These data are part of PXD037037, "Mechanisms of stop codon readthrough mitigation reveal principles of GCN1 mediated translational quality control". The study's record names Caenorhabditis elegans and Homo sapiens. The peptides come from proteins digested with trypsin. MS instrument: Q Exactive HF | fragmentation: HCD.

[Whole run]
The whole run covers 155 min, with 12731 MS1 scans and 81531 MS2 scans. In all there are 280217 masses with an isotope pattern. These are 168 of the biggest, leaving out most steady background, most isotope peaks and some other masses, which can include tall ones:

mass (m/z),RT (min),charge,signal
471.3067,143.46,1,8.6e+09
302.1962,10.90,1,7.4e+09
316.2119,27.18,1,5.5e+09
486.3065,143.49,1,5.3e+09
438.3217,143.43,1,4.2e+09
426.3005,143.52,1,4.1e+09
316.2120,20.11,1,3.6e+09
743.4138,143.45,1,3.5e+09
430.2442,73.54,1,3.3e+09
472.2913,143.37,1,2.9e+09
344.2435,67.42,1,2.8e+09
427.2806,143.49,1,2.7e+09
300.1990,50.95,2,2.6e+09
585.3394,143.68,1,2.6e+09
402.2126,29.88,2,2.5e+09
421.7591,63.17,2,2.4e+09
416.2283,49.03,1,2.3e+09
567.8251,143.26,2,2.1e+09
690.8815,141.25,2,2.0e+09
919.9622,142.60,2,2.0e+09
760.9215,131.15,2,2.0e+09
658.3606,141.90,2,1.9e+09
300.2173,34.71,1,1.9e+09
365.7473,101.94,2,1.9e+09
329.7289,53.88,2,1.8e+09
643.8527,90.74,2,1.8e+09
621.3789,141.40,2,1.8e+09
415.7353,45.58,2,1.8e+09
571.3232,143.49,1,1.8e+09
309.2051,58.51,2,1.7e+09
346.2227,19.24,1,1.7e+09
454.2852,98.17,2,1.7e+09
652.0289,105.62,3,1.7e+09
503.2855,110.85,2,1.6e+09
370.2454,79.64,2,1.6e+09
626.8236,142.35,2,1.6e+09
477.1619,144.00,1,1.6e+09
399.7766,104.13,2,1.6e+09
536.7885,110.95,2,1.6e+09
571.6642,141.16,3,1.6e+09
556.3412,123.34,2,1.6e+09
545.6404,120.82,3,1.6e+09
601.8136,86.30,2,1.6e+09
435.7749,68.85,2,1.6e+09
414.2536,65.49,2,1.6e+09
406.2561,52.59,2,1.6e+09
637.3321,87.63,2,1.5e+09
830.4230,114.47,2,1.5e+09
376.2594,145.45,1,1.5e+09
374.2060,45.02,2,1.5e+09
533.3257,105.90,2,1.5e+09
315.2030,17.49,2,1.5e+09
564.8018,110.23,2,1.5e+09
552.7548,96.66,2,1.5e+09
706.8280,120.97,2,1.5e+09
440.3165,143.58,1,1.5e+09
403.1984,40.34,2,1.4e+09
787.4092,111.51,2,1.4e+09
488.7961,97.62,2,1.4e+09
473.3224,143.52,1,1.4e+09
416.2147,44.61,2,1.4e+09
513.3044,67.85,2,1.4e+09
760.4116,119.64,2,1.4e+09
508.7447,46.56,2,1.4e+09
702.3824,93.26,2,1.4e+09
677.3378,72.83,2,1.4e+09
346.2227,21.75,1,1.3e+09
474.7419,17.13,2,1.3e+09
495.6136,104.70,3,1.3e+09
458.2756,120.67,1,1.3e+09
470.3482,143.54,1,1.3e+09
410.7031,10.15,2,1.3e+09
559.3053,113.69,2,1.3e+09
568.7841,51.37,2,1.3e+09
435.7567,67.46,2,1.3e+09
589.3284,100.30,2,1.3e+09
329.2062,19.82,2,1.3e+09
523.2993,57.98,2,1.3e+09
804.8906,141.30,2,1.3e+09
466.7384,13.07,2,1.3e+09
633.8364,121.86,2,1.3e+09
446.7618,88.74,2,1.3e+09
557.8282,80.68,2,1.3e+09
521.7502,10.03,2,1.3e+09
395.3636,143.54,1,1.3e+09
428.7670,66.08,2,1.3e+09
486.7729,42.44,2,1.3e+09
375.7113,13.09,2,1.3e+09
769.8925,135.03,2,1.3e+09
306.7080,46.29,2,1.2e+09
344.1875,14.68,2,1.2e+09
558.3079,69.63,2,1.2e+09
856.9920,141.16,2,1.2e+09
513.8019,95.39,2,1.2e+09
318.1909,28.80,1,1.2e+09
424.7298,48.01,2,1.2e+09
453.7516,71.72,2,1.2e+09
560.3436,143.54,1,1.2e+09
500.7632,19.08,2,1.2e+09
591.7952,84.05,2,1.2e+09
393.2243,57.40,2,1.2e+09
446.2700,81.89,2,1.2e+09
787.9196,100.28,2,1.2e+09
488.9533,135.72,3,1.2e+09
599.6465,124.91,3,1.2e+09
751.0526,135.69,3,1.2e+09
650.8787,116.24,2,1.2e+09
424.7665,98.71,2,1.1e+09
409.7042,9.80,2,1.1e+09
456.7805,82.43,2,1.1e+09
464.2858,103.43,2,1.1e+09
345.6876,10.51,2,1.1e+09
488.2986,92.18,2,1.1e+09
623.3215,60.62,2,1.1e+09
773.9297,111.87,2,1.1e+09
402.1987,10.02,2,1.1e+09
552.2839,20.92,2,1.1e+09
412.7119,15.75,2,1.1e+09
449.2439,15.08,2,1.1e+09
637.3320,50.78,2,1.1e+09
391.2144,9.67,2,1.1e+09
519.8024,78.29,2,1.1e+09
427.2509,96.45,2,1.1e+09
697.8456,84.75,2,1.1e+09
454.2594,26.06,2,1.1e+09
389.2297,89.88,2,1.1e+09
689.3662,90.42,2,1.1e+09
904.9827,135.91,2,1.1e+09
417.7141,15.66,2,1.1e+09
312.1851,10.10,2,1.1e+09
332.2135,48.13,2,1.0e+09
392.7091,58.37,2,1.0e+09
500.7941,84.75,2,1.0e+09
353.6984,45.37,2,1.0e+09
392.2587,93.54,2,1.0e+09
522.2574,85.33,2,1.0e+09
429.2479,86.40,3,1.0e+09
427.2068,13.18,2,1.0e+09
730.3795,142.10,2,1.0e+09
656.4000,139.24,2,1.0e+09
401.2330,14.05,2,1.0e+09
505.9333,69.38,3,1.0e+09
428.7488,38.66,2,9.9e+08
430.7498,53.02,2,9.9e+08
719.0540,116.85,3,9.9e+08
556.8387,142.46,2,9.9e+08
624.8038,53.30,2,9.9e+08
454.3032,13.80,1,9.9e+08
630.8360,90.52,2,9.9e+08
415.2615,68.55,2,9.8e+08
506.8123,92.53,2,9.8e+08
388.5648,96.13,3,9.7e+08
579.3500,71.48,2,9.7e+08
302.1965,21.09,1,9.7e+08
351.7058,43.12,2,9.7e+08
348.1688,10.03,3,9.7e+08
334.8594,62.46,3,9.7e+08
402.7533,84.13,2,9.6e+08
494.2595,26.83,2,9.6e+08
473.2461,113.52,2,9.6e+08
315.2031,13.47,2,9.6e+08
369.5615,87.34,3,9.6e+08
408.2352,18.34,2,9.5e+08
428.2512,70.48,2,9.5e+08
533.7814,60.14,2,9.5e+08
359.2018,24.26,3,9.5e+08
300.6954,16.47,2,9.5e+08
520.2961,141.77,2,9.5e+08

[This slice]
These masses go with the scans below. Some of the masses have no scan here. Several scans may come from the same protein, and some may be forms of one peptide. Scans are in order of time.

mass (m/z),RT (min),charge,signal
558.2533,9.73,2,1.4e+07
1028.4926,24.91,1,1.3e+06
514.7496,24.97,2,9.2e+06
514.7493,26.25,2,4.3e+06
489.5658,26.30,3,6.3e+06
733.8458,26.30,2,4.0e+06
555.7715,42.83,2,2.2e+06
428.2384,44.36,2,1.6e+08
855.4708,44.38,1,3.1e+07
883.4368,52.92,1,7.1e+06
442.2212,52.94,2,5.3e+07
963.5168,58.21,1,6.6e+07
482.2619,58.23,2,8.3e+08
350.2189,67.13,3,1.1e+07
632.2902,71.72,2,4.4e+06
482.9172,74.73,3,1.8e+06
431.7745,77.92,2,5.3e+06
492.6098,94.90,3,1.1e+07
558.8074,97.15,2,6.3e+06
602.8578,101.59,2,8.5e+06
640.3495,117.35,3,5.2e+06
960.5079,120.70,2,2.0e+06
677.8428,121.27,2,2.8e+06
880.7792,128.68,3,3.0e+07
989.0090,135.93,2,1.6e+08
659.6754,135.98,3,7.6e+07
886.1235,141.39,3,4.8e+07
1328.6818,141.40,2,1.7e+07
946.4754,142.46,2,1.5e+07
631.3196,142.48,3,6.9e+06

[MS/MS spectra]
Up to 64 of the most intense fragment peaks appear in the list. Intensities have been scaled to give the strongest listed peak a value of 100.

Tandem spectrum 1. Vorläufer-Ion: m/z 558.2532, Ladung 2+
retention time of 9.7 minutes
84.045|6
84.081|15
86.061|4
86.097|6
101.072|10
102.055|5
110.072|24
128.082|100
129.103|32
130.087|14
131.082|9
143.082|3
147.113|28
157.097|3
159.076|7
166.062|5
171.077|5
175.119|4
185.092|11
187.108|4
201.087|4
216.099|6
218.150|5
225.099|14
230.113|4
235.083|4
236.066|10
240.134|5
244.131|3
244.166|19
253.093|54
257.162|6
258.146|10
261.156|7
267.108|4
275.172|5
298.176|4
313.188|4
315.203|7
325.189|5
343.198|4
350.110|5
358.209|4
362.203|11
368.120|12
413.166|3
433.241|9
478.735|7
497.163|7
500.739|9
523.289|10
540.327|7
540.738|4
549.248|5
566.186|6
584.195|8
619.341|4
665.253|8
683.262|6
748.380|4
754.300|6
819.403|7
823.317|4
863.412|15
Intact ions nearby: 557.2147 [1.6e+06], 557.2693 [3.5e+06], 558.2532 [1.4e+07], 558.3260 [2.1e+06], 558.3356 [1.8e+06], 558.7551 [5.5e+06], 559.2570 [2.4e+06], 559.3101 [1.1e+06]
Candidate sequences:
1. DHDESVASQK - 0.99
Assigned peaks: 84.045 imm. E-H2O, 84.081 imm. K-NH3, 101.072 imm. Q, 102.055 imm. E, 110.072 imm. H, 129.103 y1-H2O, 130.087 y1-NH3, 131.082 internal AS-CO, 147.113 y1, 159.076 internal AS, 187.108 internal SV, 216.099 internal SQ, 225.099 a2, 235.083 b2-H2O, 253.093 b2, 257.162 y2-H2O, 258.146 y2-NH3, 275.172 y2, 350.110 b3-H2O, 362.203 y3, 368.120 b3, 433.241 y4, 497.163 b4, 500.739 y9 2+, 549.248 precursor-H2O 2+, 566.186 b5-H2O, 584.195 b5, 619.341 y6, 665.253 b6-H2O, 683.262 b6, 748.380 y7, 754.300 b7, 823.317 b8-H2O, 863.412 y8

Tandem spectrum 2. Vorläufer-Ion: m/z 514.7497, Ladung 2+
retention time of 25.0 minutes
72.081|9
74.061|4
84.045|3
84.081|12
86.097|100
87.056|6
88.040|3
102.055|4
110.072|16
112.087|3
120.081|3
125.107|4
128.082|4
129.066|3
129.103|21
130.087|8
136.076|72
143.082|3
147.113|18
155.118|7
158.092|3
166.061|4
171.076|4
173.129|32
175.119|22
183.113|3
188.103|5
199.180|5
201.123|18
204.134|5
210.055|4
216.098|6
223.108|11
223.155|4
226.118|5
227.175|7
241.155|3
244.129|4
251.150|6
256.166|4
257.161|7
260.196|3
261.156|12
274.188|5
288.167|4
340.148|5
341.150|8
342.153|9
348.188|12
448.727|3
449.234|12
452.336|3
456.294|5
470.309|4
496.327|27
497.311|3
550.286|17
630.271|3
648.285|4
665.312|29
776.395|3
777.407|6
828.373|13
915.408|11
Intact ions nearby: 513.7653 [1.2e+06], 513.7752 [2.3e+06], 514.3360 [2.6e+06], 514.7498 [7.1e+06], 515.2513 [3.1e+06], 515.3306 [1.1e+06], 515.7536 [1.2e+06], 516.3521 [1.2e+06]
Candidate sequences:
1. LSYN[+0.9840]TTSNK - 0.99
Assigned peaks: 74.061 imm. T, 84.081 imm. K-NH3, 86.097 imm. L/I, 87.056 imm. N, 129.103 y1-H2O, 130.087 y1-NH3, 136.076 imm. Y, 147.113 y1, 173.129 a2, 183.113 b2-H2O, 201.123 b2, 244.129 y2-NH3, 261.156 y2, 348.188 y3, 449.234 y4, 550.286 y5, 648.285 y6-NH3, 665.312 y6, 828.373 y7, 915.408 y8

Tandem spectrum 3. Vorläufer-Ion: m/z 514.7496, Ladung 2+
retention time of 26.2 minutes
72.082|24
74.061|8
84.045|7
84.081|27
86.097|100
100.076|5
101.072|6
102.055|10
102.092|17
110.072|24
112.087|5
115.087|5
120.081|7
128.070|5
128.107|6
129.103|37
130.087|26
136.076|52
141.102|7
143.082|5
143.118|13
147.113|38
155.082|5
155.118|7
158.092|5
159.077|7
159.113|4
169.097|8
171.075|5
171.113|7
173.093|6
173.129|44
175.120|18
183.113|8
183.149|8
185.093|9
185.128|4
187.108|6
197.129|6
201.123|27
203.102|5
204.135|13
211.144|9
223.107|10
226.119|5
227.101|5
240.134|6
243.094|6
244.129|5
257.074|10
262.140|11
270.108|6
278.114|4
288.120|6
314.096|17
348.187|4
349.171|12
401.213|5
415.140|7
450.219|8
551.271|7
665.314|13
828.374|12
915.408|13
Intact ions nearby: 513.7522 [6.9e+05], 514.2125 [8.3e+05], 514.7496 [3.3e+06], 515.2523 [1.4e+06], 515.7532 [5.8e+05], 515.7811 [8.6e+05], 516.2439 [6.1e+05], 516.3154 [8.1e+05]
The same precursor as scan 2. A modification may sit on another residue here, which would move the fragments between the two sites. Shared peaks include scan 2's b2, y1, y6, y7 and y8.
Candidate sequences:
1. LSYNTTSN[+0.9840]K - 0.99
Assigned peaks: 74.061 imm. T, 84.081 imm. K-NH3, 86.097 imm. L/I, 129.103 y1-H2O, 130.087 y1-NH3, 136.076 imm. Y, 147.113 y1, 173.129 a2, 183.113 b2-H2O, 185.093 internal TT-H2O, 201.123 b2, 203.102 internal TT, 244.129 y2-H2O, 262.140 y2, 278.114 internal YN, 349.171 y3, 450.219 y4, 551.271 y5, 665.314 y6, 828.374 y7, 915.408 y8

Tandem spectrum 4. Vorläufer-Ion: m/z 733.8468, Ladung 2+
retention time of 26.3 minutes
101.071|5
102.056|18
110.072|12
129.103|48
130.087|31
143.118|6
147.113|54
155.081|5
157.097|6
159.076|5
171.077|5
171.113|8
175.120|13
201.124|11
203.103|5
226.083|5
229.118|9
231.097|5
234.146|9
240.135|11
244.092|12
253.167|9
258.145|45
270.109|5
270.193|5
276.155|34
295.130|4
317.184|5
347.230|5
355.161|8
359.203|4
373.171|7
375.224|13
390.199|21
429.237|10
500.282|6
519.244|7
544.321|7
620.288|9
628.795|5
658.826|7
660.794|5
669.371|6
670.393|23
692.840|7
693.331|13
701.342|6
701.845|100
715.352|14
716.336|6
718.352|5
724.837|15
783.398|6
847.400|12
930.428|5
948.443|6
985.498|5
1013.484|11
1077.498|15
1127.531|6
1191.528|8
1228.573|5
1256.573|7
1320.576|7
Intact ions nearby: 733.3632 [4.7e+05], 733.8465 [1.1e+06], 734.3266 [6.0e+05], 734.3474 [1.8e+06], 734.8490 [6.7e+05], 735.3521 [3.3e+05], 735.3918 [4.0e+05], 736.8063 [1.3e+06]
Candidate sequences:
1. IRTEM[+15.9949]AETENEK - 0.99
Assigned peaks: 102.056 imm. E, 129.103 y1-H2O, 130.087 y1-NH3, 147.113 y1, 253.167 b2-NH3, 258.145 y2-H2O, 270.193 b2, 276.155 y2, 373.171 y3-NH3, 390.199 y3, 500.282 b4, 519.244 y4, 620.288 y5, 660.794 b11 2+, 701.845 precursor-CH4SO 2+, 718.352 b6, 724.837 precursor-H2O 2+, 783.398 b7-CH4SO, 847.400 b7, 930.428 b8-H2O, 948.443 b8, 1077.498 b9, 1127.531 b10-CH4SO, 1191.528 b10, 1256.573 b11-CH4SO, 1320.576 b11

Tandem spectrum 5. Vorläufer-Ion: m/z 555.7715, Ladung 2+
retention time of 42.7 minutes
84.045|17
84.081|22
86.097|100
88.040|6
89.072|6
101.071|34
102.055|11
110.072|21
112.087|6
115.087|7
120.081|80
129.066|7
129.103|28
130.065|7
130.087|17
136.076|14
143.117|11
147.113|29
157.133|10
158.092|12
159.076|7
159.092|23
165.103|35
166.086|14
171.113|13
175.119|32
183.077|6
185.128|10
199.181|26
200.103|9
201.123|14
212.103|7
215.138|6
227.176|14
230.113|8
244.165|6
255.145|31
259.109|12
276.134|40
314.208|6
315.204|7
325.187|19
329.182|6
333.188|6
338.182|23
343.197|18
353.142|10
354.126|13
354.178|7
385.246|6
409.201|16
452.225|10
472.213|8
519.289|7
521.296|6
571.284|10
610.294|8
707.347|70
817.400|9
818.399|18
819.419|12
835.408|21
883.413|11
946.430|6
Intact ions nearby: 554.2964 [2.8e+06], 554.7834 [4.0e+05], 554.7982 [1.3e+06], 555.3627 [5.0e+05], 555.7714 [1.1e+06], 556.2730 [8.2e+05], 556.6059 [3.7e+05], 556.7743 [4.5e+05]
Candidate sequences:
1. FQQPSAGYGR - 0.98
Assigned peaks: 84.045 imm. Q-NH3, 101.071 imm. Q, 112.087 imm. R-NH3, 120.081 imm. F, 136.076 imm. Y, 158.092 y1-NH3, 175.119 y1, 259.109 b2-NH3, 276.134 b2, 354.178 y7 2+, 409.201 y8-H2O 2+, 452.225 y4, 610.294 y6, 707.347 y7, 817.400 y8-H2O, 835.408 y8, 946.430 y9-NH3

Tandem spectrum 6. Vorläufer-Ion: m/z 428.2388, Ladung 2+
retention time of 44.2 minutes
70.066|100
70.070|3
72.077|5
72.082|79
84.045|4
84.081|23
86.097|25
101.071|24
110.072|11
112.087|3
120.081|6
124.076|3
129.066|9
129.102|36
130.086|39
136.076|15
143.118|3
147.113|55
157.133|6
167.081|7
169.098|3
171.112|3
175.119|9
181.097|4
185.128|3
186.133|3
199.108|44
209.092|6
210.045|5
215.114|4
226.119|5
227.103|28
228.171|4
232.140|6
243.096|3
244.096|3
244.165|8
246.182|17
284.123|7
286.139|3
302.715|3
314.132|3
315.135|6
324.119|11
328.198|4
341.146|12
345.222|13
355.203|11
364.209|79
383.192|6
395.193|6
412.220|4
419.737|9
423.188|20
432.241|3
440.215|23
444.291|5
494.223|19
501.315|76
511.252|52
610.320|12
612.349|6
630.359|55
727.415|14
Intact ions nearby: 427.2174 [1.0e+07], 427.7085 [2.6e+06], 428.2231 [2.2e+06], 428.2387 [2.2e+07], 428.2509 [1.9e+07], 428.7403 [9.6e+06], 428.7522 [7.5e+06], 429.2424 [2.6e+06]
Candidate sequences:
1. GAPEGVLGR - 0.99
Assigned peaks: 70.066 imm. P, 72.082 imm. V, 84.045 imm. E-H2O, 86.097 imm. L/I, 101.071 a2, 112.087 imm. R-NH3, 129.066 b2, 143.118 internal LG-CO, 169.098 internal AP, 171.112 internal LG, 175.119 y1, 199.108 internal PE-CO, 209.092 internal PE-H2O, 215.114 y2-NH3, 226.119 b3, 227.103 internal PE, 232.140 y2, 284.123 internal PEG, 286.139 internal EGV, 328.198 y3-NH3, 345.222 y3, 355.203 y7-H2O 2+, 364.209 y7 2+, 383.192 internal PEGV, 444.291 y4, 501.315 y5, 511.252 b6, 612.349 y6-H2O, 630.359 y6, 727.415 y7

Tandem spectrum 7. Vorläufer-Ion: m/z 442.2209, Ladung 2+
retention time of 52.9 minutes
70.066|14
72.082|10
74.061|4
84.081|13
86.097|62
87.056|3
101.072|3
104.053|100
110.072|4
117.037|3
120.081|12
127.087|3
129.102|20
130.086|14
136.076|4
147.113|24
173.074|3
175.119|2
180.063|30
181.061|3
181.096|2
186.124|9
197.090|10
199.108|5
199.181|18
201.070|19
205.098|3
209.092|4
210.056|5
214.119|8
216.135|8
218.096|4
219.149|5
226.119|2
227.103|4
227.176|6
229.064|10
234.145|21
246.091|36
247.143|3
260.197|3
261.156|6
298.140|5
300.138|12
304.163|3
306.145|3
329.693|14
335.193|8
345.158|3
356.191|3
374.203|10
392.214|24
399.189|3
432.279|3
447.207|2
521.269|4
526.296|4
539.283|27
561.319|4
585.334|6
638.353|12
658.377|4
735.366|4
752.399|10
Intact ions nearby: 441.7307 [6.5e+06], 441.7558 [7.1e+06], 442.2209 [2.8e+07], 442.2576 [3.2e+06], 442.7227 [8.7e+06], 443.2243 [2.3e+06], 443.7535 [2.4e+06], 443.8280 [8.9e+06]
Candidate sequences:
1. MNVFGTSK - 0.99
Assigned peaks: 72.082 imm. V, 74.061 imm. T, 84.081 imm. K-NH3, 87.056 imm. N, 104.053 imm. M, 120.081 imm. F, 129.102 y1-H2O, 130.086 y1-NH3, 147.113 y1, 186.124 internal NV-CO, 205.098 internal FG, 214.119 internal NV, 216.135 y2-H2O, 218.096 a2, 219.149 internal VF-CO, 229.064 b2-NH3, 234.145 y2, 246.091 b2, 247.143 internal VF, 304.163 internal VFG, 306.145 internal FGT, 335.193 y3, 345.158 b3, 374.203 y4-H2O, 392.214 y4, 521.269 y5-H2O, 539.283 y5, 638.353 y6, 735.366 y7-NH3, 752.399 y7

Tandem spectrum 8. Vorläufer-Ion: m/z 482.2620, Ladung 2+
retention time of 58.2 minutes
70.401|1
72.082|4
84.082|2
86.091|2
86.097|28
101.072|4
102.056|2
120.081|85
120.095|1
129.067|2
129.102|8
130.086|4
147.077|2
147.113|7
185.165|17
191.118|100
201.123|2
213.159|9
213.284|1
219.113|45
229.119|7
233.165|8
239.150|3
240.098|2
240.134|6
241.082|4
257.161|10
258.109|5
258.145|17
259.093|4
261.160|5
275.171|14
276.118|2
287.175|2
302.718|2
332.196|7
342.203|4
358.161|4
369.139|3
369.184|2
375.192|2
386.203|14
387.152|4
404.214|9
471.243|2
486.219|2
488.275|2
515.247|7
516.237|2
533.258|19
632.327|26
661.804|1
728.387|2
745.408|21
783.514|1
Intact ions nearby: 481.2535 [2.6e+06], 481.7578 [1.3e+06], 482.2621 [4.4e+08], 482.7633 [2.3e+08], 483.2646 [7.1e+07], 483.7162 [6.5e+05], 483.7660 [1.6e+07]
Candidate sequences:
1. AFLVEEQK - 0.99
Assigned peaks: 72.082 imm. V, 84.082 imm. K-NH3, 86.097 imm. L/I, 101.072 imm. Q, 102.056 imm. E, 120.081 imm. F, 129.102 y1-H2O, 130.086 y1-NH3, 147.113 y1, 185.165 internal LV-CO, 191.118 a2, 201.123 internal VE-CO, 213.159 internal LV, 219.113 b2, 229.119 internal VE, 233.165 internal FL-CO, 240.098 internal EQ-H2O, 241.082 internal EE-H2O, 257.161 y2-H2O, 258.109 internal EQ, 258.145 y2-NH3, 259.093 internal EE, 261.160 internal FL, 275.171 y2, 332.196 b3, 342.203 internal LVE, 358.161 internal VEE, 369.139 internal EEQ-H2O, 386.203 y3-H2O, 387.152 internal EEQ, 404.214 y3, 471.243 internal LVEE, 486.219 internal VEEQ, 515.247 y4-H2O, 533.258 y4, 632.327 y5, 728.387 y6-NH3, 745.408 y6

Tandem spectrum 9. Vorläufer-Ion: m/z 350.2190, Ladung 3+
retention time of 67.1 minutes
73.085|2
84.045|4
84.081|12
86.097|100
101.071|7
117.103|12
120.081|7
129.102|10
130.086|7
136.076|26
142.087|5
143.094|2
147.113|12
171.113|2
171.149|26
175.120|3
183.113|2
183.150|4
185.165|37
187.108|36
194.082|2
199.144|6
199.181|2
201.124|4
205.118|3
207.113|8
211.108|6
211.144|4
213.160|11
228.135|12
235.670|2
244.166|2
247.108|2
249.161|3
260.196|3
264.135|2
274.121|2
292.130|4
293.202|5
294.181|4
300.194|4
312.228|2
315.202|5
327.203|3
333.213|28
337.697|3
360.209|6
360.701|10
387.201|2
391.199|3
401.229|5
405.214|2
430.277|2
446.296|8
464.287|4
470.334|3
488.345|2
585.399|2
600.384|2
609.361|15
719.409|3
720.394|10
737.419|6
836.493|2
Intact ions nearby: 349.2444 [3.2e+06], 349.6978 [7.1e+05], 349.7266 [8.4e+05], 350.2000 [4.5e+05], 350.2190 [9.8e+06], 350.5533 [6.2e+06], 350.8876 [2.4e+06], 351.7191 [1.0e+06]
Candidate sequences:
1. LVVQYIK[+58.0055]K - 0.75
Assigned peaks: 84.045 imm. Q-NH3, 84.081 imm. K-NH3, 86.097 imm. L/I, 101.071 imm. Q, 129.102 y1-H2O, 130.086 y1-NH3, 136.076 imm. Y, 147.113 y1, 171.149 internal VV-CO, 185.165 a2, 199.144 internal VV, 213.160 b2, 228.135 internal VQ, 264.135 internal QY-CO, 292.130 internal QY, 300.194 internal IK[+58.0055], 312.228 b3, 315.202 y2-H2O, 327.203 internal VVQ, 333.213 y2, 360.701 y5-NH3 2+, 391.199 internal VQY, 405.214 internal QYI, 446.296 y3, 609.361 y4, 720.394 y5-NH3, 737.419 y5, 836.493 y6

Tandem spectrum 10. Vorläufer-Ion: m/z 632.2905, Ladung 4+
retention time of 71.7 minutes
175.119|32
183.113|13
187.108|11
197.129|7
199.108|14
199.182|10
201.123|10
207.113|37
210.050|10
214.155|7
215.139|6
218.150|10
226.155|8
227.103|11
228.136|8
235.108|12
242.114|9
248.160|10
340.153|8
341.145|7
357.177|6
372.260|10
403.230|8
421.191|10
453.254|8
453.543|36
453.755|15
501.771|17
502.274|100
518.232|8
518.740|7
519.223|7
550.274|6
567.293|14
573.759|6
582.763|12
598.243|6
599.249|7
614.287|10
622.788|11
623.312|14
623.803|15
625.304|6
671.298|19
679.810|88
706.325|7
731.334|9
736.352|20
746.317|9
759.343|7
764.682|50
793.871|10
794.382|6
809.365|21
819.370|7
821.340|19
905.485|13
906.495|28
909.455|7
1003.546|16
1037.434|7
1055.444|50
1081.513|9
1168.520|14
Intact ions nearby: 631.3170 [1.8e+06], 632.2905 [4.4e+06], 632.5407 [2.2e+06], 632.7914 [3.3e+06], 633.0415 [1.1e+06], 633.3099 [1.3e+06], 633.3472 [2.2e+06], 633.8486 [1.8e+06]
Candidate sequences:
1. AYTGREFDDLPPEQQ[+0.9840]SEAC[+57.0215]RR - 0.20
2. AYTGREFDDLPPEQ[+0.9840]QSEAC[+57.0215]RR - 0.20
The doubt is over which residue is modified.
Assigned peaks (first sequence): 175.119 y1, 199.108 internal PE-CO, 207.113 a2, 227.103 internal PE, 235.108 b2, 421.191 y10 3+, 453.543 y11 3+, 518.232 y8 2+, 519.223 b9-H2O 2+, 573.759 y19 4+, 671.298 y11-NH3 2+, 679.810 y11 2+, 736.352 y12 2+, 764.682 y19 3+, 793.871 y13 2+, 1037.434 b9-H2O, 1055.444 b9, 1168.520 b10

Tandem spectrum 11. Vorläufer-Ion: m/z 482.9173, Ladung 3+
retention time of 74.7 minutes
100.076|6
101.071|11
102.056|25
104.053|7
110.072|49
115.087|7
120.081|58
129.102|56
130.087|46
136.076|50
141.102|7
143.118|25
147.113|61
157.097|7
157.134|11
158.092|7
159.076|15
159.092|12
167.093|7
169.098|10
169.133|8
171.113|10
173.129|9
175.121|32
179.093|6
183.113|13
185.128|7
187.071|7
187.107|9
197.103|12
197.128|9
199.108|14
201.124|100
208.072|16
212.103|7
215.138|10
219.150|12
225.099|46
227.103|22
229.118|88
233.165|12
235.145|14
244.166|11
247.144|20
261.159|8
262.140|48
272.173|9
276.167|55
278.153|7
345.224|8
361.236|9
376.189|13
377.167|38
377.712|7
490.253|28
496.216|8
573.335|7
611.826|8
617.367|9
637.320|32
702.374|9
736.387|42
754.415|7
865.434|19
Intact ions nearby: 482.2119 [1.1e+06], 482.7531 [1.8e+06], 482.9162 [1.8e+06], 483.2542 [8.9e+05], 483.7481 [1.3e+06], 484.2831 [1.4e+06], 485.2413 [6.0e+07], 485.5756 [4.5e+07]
Candidate sequences:
1. SHPEIEHLLDTR - 0.90
Assigned peaks: 102.056 imm. E, 110.072 imm. H, 158.092 y1-NH3, 175.121 y1, 197.103 a2, 225.099 b2, 276.167 y2, 377.712 y6 2+, 611.826 y10 2+, 617.367 y5, 754.415 y6
Another precursor seems to contribute: VEVFIDDK (2+), giving 147.113 y1, 229.118 b2, 262.140 y2, 377.167 y3, 490.253 y4, 637.320 y5, 736.387 y6, 865.434 y7

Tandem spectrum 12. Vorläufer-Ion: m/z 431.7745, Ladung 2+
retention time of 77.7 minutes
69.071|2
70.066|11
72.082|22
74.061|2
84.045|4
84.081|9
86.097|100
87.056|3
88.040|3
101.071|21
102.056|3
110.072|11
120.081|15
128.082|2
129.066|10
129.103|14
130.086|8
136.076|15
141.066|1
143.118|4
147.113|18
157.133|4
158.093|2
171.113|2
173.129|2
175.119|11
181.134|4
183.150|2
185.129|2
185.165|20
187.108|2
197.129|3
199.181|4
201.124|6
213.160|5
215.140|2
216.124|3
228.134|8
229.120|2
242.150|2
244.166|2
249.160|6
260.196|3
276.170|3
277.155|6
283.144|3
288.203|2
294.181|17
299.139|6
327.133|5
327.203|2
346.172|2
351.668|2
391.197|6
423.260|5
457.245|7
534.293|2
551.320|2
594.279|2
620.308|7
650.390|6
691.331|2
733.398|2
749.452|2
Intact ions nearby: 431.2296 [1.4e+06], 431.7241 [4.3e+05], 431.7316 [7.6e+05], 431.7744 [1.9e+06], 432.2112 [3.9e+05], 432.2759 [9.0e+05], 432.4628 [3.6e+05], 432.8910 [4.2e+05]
Candidate sequences:
1. LVVQYIK - 0.98
Assigned peaks: 72.082 imm. V, 84.045 imm. Q-NH3, 84.081 imm. K-NH3, 86.097 imm. L/I, 101.071 imm. Q, 129.103 y1-H2O, 130.086 y1-NH3, 136.076 imm. Y, 147.113 y1, 185.165 a2, 213.160 b2, 228.134 internal VQ, 249.160 internal YI-CO, 260.196 y2, 277.155 internal YI, 327.203 internal VVQ, 391.197 internal VQY, 423.260 y3, 534.293 y4-NH3, 551.320 y4, 650.390 y5, 749.452 y6

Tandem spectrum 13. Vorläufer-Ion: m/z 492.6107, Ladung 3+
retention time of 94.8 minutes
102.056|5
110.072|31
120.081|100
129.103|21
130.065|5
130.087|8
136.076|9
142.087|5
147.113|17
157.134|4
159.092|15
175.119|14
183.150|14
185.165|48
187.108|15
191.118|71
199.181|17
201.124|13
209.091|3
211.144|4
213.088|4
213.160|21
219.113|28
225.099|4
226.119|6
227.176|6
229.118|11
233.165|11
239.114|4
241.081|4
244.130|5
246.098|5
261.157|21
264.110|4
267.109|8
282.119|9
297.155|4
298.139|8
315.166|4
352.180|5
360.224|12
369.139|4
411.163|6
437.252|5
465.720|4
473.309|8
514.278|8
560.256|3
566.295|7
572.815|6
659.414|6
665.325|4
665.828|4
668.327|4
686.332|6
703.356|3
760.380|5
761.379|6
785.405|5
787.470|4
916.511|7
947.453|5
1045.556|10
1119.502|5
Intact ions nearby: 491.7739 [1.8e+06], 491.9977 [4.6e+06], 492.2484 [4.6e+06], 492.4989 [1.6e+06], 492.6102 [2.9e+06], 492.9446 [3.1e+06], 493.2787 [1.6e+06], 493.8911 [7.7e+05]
Relative to scan 8, the neutral mass is about 512.30 Da heavier. The peaks in common include scan 8's b2 and y1. Moved by the same mass: scan 8's y2 to 787.470 (y6 here), y3 to 916.511 (y7 here), y4 to 1045.556 (y8 here).
Candidate sequences:
1. AFLVEEQK[+58.0055]IVNK - 0.75
Assigned peaks: 102.056 imm. E, 120.081 imm. F, 129.103 y1-H2O, 130.087 y1-NH3, 147.113 y1, 185.165 internal LV-CO, 191.118 a2, 201.124 internal VE-CO, 213.160 internal LV, 219.113 b2, 229.118 internal VE, 244.130 y2-NH3, 261.157 y2, 315.166 internal QK[+58.0055], 360.224 y3, 473.309 y4, 514.278 y8-H2O 2+, 572.815 y9 2+, 659.414 y5, 787.470 y6, 916.511 y7, 1045.556 y8

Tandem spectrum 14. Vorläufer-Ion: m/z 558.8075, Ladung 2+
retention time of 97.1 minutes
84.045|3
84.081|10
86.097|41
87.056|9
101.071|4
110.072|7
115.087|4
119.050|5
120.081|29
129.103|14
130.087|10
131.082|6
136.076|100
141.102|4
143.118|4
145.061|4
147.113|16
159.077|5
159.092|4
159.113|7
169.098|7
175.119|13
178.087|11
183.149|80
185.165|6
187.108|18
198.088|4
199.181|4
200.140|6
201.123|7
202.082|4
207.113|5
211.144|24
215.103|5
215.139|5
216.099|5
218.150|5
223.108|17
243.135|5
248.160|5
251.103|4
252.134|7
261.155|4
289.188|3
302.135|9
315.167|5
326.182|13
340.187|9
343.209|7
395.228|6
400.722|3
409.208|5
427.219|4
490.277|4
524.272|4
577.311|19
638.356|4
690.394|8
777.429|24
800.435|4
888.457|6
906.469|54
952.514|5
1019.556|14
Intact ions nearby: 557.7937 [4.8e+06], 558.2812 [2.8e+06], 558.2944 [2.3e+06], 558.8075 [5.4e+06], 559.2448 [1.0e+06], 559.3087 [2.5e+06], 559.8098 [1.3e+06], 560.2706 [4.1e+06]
Candidate sequences:
1. PIESISFPAR - 0.99
Assigned peaks: 84.045 imm. E-H2O, 86.097 imm. L/I, 120.081 imm. F, 141.102 internal PA-CO, 169.098 internal PA, 175.119 y1, 183.149 a2, 201.123 internal SI, 211.144 b2, 215.139 internal IE-CO, 243.135 internal IE, 326.182 y3-NH3, 340.187 b3, 343.209 y3, 409.208 b4-H2O, 427.219 b4, 490.277 y4, 577.311 y5, 690.394 y6, 777.429 y7, 888.457 y8-H2O, 906.469 y8, 1019.556 y9

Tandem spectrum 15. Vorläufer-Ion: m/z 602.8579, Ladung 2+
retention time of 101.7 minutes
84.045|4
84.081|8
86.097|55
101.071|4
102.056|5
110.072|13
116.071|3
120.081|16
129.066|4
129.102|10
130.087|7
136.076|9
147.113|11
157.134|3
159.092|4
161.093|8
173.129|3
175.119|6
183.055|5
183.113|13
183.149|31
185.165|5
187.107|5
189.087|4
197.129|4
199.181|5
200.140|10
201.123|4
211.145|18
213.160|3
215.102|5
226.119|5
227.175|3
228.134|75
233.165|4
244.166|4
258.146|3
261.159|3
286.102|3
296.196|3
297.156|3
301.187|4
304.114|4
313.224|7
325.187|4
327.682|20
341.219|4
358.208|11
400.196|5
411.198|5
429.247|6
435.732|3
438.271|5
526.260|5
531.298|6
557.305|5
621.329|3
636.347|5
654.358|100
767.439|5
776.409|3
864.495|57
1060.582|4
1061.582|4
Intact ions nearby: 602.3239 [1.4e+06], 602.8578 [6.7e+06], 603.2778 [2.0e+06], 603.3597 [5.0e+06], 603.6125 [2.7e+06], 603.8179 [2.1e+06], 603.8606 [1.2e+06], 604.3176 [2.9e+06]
Candidate sequences:
1. AGVLPIPGAAGGPK - 0.99
Assigned peaks: 84.081 imm. K-NH3, 86.097 imm. L/I, 101.071 a2, 129.066 b2, 129.102 y1-H2O, 130.087 y1-NH3, 147.113 y1, 183.149 internal LP-CO, 185.165 internal VL-CO, 200.140 a3, 211.145 internal LP, 213.160 internal VL, 226.119 internal PGA, 228.134 b3, 244.166 y2, 297.156 internal PGAA, 301.187 y3, 313.224 a4, 327.682 y8 2+, 341.219 b4, 358.208 y4, 411.198 internal PGAAGG, 429.247 y5, 438.271 b5, 557.305 y7, 654.358 y8, 767.439 y9, 864.495 y10

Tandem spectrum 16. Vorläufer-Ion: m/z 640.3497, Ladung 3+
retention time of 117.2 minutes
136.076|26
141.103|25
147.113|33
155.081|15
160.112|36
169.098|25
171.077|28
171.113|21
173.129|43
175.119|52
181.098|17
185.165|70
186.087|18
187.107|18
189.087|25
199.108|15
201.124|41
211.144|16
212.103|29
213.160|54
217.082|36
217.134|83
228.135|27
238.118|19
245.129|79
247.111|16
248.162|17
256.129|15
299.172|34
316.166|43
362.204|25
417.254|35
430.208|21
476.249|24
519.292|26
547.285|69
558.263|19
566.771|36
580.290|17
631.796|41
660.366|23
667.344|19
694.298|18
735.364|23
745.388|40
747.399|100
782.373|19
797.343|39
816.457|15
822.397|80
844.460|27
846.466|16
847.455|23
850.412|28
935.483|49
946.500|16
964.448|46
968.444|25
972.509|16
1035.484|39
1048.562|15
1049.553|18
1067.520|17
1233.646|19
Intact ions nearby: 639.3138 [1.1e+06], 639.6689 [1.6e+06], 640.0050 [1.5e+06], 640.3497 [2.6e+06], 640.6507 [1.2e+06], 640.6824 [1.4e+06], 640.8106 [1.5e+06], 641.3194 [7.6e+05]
Candidate sequences:
1. LPFATTGGVQTVSIANNTK - 0.99
Assigned peaks: 147.113 y1, 211.144 b2, 248.162 y2, 299.172 internal IAN, 316.166 internal PFA, 362.204 y3, 476.249 y4, 547.285 y5, 660.366 y6, 745.388 b8, 747.399 y7, 844.460 b9, 846.466 y8, 972.509 b10

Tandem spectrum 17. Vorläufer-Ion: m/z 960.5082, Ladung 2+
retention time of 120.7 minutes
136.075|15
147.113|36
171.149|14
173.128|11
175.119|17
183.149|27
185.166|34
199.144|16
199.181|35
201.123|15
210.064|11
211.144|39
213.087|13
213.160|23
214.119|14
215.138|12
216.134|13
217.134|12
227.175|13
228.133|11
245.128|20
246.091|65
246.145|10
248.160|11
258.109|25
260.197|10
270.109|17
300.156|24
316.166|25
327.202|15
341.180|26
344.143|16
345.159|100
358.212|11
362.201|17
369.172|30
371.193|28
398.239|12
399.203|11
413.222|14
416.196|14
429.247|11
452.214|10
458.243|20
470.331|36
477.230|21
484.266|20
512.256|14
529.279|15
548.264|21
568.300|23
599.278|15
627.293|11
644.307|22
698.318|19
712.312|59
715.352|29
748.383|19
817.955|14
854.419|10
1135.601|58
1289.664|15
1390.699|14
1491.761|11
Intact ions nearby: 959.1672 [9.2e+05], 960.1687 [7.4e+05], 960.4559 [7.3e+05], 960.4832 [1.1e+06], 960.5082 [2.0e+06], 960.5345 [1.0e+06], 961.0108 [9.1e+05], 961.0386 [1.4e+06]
Against scan 16, the neutral mass is about 0.97 Da heavier. The peaks in common include scan 16's b2, y1, y2 and y3. Shifted by that mass: that scan's y4 to 477.230, y5 to 548.264, y7 to 748.383.
Candidate sequences:
1. LPFATTGGVQTVSIAN[+0.9840]NTK - 0.95
Assigned peaks: 147.113 y1, 183.149 a2, 211.144 b2, 248.160 y2, 358.212 b3, 362.201 y3, 429.247 b4, 477.230 y4, 548.264 y5, 748.383 y7, 1289.664 y13, 1390.699 y14, 1491.761 y15

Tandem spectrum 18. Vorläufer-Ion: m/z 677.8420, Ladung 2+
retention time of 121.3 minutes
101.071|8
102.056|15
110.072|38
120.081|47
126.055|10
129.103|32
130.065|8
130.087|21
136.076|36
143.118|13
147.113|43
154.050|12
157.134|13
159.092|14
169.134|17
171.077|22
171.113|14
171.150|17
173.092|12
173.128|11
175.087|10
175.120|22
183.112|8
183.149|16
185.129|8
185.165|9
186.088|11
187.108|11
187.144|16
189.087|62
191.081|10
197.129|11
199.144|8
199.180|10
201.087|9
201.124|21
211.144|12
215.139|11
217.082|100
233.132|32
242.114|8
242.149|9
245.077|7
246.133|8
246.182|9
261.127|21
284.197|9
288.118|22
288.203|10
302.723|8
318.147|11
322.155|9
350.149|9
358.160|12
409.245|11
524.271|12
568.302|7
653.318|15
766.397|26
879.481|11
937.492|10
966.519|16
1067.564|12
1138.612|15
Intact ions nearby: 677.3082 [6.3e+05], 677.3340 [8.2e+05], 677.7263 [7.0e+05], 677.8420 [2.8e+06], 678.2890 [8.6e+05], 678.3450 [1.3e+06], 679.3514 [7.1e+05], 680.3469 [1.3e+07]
Candidate sequences:
1. SEATSILEDYVK - 0.99
Assigned peaks: 102.056 imm. E, 129.103 y1-H2O, 130.087 y1-NH3, 136.076 imm. Y, 147.113 y1, 189.087 a2, 217.082 b2, 246.182 y2, 288.118 b3, 358.160 internal LED, 409.245 y3, 524.271 y4, 653.318 y5, 766.397 y6, 879.481 y7, 966.519 y8, 1067.564 y9, 1138.612 y10

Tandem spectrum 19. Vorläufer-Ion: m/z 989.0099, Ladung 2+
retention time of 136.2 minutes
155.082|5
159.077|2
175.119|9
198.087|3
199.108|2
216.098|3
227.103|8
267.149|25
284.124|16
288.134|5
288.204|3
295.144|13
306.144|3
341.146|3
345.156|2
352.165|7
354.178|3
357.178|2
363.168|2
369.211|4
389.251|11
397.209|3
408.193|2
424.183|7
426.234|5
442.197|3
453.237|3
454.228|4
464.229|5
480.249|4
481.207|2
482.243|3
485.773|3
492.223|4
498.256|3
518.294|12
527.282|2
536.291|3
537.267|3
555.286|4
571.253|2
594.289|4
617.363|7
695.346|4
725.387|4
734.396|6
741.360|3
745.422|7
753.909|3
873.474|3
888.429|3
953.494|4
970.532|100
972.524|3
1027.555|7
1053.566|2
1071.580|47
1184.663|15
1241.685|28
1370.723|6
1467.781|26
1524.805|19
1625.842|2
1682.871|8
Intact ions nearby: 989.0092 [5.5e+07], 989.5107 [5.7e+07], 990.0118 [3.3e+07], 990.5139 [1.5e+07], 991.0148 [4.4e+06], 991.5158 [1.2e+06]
Candidate sequences:
1. FFGTGPEGLTPQQVETLR - 0.99
Assigned peaks: 155.082 internal GP, 159.077 internal GT, 175.119 y1, 198.087 internal GTG-H2O, 199.108 internal TP, 216.098 internal GTG, 227.103 internal PE, 267.149 a2, 284.124 internal GPE, 288.134 internal FGT-H2O, 288.204 y2, 295.144 b2, 306.144 internal FGT, 341.146 internal GPEG, 352.165 b3, 354.178 internal PQQ, 357.178 internal QVE, 363.168 internal FGTG, 369.211 internal GLTP, 389.251 y3, 397.209 internal PEGL, 492.223 b5-H2O, 498.256 internal PEGLT, 518.294 y4, 536.291 y9 2+, 617.363 y5, 725.387 y13-H2O 2+, 734.396 y13 2+, 745.422 y6, 873.474 y7, 888.429 b9-H2O, 970.532 y8, 1053.566 y9-H2O, 1071.580 y9, 1184.663 y10, 1241.685 y11, 1370.723 y12, 1467.781 y13, 1524.805 y14, 1625.842 y15, 1682.871 y16

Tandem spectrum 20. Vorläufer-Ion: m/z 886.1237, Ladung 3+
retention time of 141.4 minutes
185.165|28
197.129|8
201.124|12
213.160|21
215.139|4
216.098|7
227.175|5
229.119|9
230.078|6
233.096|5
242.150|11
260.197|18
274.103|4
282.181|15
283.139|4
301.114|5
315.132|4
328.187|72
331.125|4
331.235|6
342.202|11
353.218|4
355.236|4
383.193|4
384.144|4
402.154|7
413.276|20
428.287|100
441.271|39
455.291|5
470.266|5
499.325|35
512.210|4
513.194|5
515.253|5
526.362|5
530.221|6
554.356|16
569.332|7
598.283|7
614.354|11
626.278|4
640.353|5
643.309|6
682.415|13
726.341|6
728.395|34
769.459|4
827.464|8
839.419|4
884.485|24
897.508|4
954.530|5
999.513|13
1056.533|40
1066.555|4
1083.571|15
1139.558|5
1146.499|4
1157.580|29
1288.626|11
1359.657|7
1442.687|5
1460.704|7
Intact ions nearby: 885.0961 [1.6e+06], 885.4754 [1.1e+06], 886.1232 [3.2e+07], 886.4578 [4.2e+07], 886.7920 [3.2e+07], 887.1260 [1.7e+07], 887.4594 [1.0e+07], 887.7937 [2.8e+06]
Candidate sequences:
1. IVDILQSQGEITAMTGDGVNDAPALK - 0.99
Assigned peaks: 185.165 a2, 197.129 internal IT-H2O, 201.124 internal DI-CO, 213.160 b2, 215.139 internal IT, 216.098 internal QS, 227.175 internal IL, 229.119 internal DI, 230.078 internal ND, 233.096 internal MT, 242.150 internal LQ, 260.197 y2, 274.103 internal TGD, 282.181 internal PAL, 301.114 internal NDA, 315.132 internal QGE, 328.187 b3, 331.125 internal TGDG, 331.235 y3, 342.202 internal DIL, 353.218 internal APAL, 355.236 internal ILQ, 413.276 a4, 428.287 y4, 441.271 b4, 499.325 y5, 526.362 a5, 554.356 b5, 614.354 y6, 682.415 b6, 728.395 y7, 827.464 y8, 884.485 y9, 897.508 b8, 954.530 b9, 999.513 y10, 1056.533 y11, 1083.571 b10, 1157.580 y12, 1288.626 y13, 1359.657 y14, 1442.687 y15-H2O, 1460.704 y15

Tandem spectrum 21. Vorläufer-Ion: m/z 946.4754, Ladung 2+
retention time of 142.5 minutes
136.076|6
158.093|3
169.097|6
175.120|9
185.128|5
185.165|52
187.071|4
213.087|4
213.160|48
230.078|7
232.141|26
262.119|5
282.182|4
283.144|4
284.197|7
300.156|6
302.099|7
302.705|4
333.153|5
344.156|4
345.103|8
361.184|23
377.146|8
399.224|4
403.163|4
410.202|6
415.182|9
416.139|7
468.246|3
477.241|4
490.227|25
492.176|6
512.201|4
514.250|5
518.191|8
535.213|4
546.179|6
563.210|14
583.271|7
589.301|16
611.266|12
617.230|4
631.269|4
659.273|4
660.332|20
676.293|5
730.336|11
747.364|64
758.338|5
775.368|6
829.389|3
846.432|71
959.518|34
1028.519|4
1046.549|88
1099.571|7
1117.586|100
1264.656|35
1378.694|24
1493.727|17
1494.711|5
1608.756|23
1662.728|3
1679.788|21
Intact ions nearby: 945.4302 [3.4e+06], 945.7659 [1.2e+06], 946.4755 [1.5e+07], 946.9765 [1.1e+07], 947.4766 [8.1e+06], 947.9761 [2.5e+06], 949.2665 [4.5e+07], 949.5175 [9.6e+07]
Candidate sequences:
1. VLADDNFASIVSAVEEGR - 0.99
Assigned peaks: 158.093 y1-NH3, 175.120 y1, 185.128 internal LA, 185.165 a2, 187.071 internal AD, 213.160 b2, 230.078 internal DN, 232.141 y2, 262.119 internal NF, 284.197 b3, 300.156 internal LAD, 302.099 internal ADD, 344.156 y3-NH3, 345.103 internal DDN, 361.184 y3, 377.146 internal DNF, 399.224 b4, 415.182 internal LADD, 416.139 internal ADDN, 490.227 y4, 492.176 internal DDNF, 514.250 b5, 589.301 y5, 611.266 b6-NH3, 660.332 y6, 730.336 y7-NH3, 747.364 y7, 758.338 b7-NH3, 775.368 b7, 846.432 y8, 959.518 y9, 1046.549 y10, 1099.571 y11-H2O, 1117.586 y11, 1264.656 y12, 1378.694 y13, 1493.727 y14, 1608.756 y15, 1679.788 y16

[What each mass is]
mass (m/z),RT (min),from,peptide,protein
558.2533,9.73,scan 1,DHDESVASQK,Ribosomal RNA-processing protein 12-like conserved domain-containing protein (Q965N8)
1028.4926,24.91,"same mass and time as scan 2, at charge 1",LSYN[+0.9840]TTSNK,rpl-34
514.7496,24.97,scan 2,LSYN[+0.9840]TTSNK,rpl-34
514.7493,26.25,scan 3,LSYNTTSN[+0.9840]K,rpl-34
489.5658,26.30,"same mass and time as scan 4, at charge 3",IRTEM[+15.9949]AETENEK,sca-1
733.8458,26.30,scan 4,IRTEM[+15.9949]AETENEK,sca-1
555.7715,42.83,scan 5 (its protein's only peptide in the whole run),FQQPSAGYGR,spig-20 (rests on one peptide)
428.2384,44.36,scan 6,GAPEGVLGR,sca-1
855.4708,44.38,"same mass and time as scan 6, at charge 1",GAPEGVLGR,sca-1
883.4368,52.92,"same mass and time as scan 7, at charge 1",MNVFGTSK,sca-1
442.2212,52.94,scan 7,MNVFGTSK,sca-1
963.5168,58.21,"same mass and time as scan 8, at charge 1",AFLVEEQK,rpl-34
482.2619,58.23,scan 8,AFLVEEQK,rpl-34
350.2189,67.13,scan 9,LVVQYIK[+58.0055]K (uncertain),"rpl-34, if the peptide is right"
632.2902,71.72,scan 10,AYTGREFDDLPPEQQ[+0.9840]SEAC[+57.0215]RR (only a guess),"sca-1, if the peptide is right"
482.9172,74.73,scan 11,SHPEIEHLLDTR,Ribosomal RNA-processing protein 12-like conserved domain-containing protein (Q965N8)
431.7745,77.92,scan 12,LVVQYIK,rpl-34
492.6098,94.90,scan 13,AFLVEEQK[+58.0055]IVNK (uncertain),"rpl-34, if the peptide is right"
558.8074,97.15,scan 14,PIESISFPAR,Ribosomal RNA-processing protein 12-like conserved domain-containing protein (Q965N8)
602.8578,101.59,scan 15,AGVLPIPGAAGGPK,Major sperm protein (O45386)
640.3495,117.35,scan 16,LPFATTGGVQTVSIANNTK,Major sperm protein (O45386)
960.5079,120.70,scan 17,LPFATTGGVQTVSIAN[+0.9840]NTK,Major sperm protein (O45386)
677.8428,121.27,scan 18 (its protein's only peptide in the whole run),SEATSILEDYVK,DNA polymerase delta subunit 3 (Q21730) (rests on one peptide)
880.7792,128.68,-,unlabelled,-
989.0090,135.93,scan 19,FFGTGPEGLTPQQVETLR,sca-1
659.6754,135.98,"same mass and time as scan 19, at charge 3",FFGTGPEGLTPQQVETLR,sca-1
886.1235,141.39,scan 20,IVDILQSQGEITAMTGDGVNDAPALK,sca-1
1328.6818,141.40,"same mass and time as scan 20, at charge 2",IVDILQSQGEITAMTGDGVNDAPALK,sca-1
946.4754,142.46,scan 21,VLADDNFASIVSAVEEGR,sca-1
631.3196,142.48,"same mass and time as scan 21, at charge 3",VLADDNFASIVSAVEEGR,sca-1

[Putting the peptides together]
- Scans 1, 11 and 14: 3 peptides of Ribosomal RNA-processing protein 12-like conserved domain-containing protein (CELE_Y46E12BL.2, Q965N8). These scans cover residues 733-742, 797-808 and 819-828 of its 1334 residues.
- Scans 2, 3, 8 and 12: 3 peptides of Large ribosomal subunit protein eL34 (rpl-34, A3QMC5). These scans cover residues 11-19, 30-36 and 92-99 of its 110 residues. Scans 9 and 13 may belong here too.
- Scans 4, 6, 7, 19, 20 and 21: 6 peptides of Calcium-transporting ATPase (sca-1, G5EEK8). These scans cover residues 15-32, 237-248, 456-463, 517-525, 688-713 and 735-752 of its 1059 residues. Scan 10 may belong here too.
- Scans 15, 16 and 17: 2 peptides of Major sperm protein (CELE_F21H7.5, O45386). These scans cover residues 92-105 and 208-226 of its 306 residues.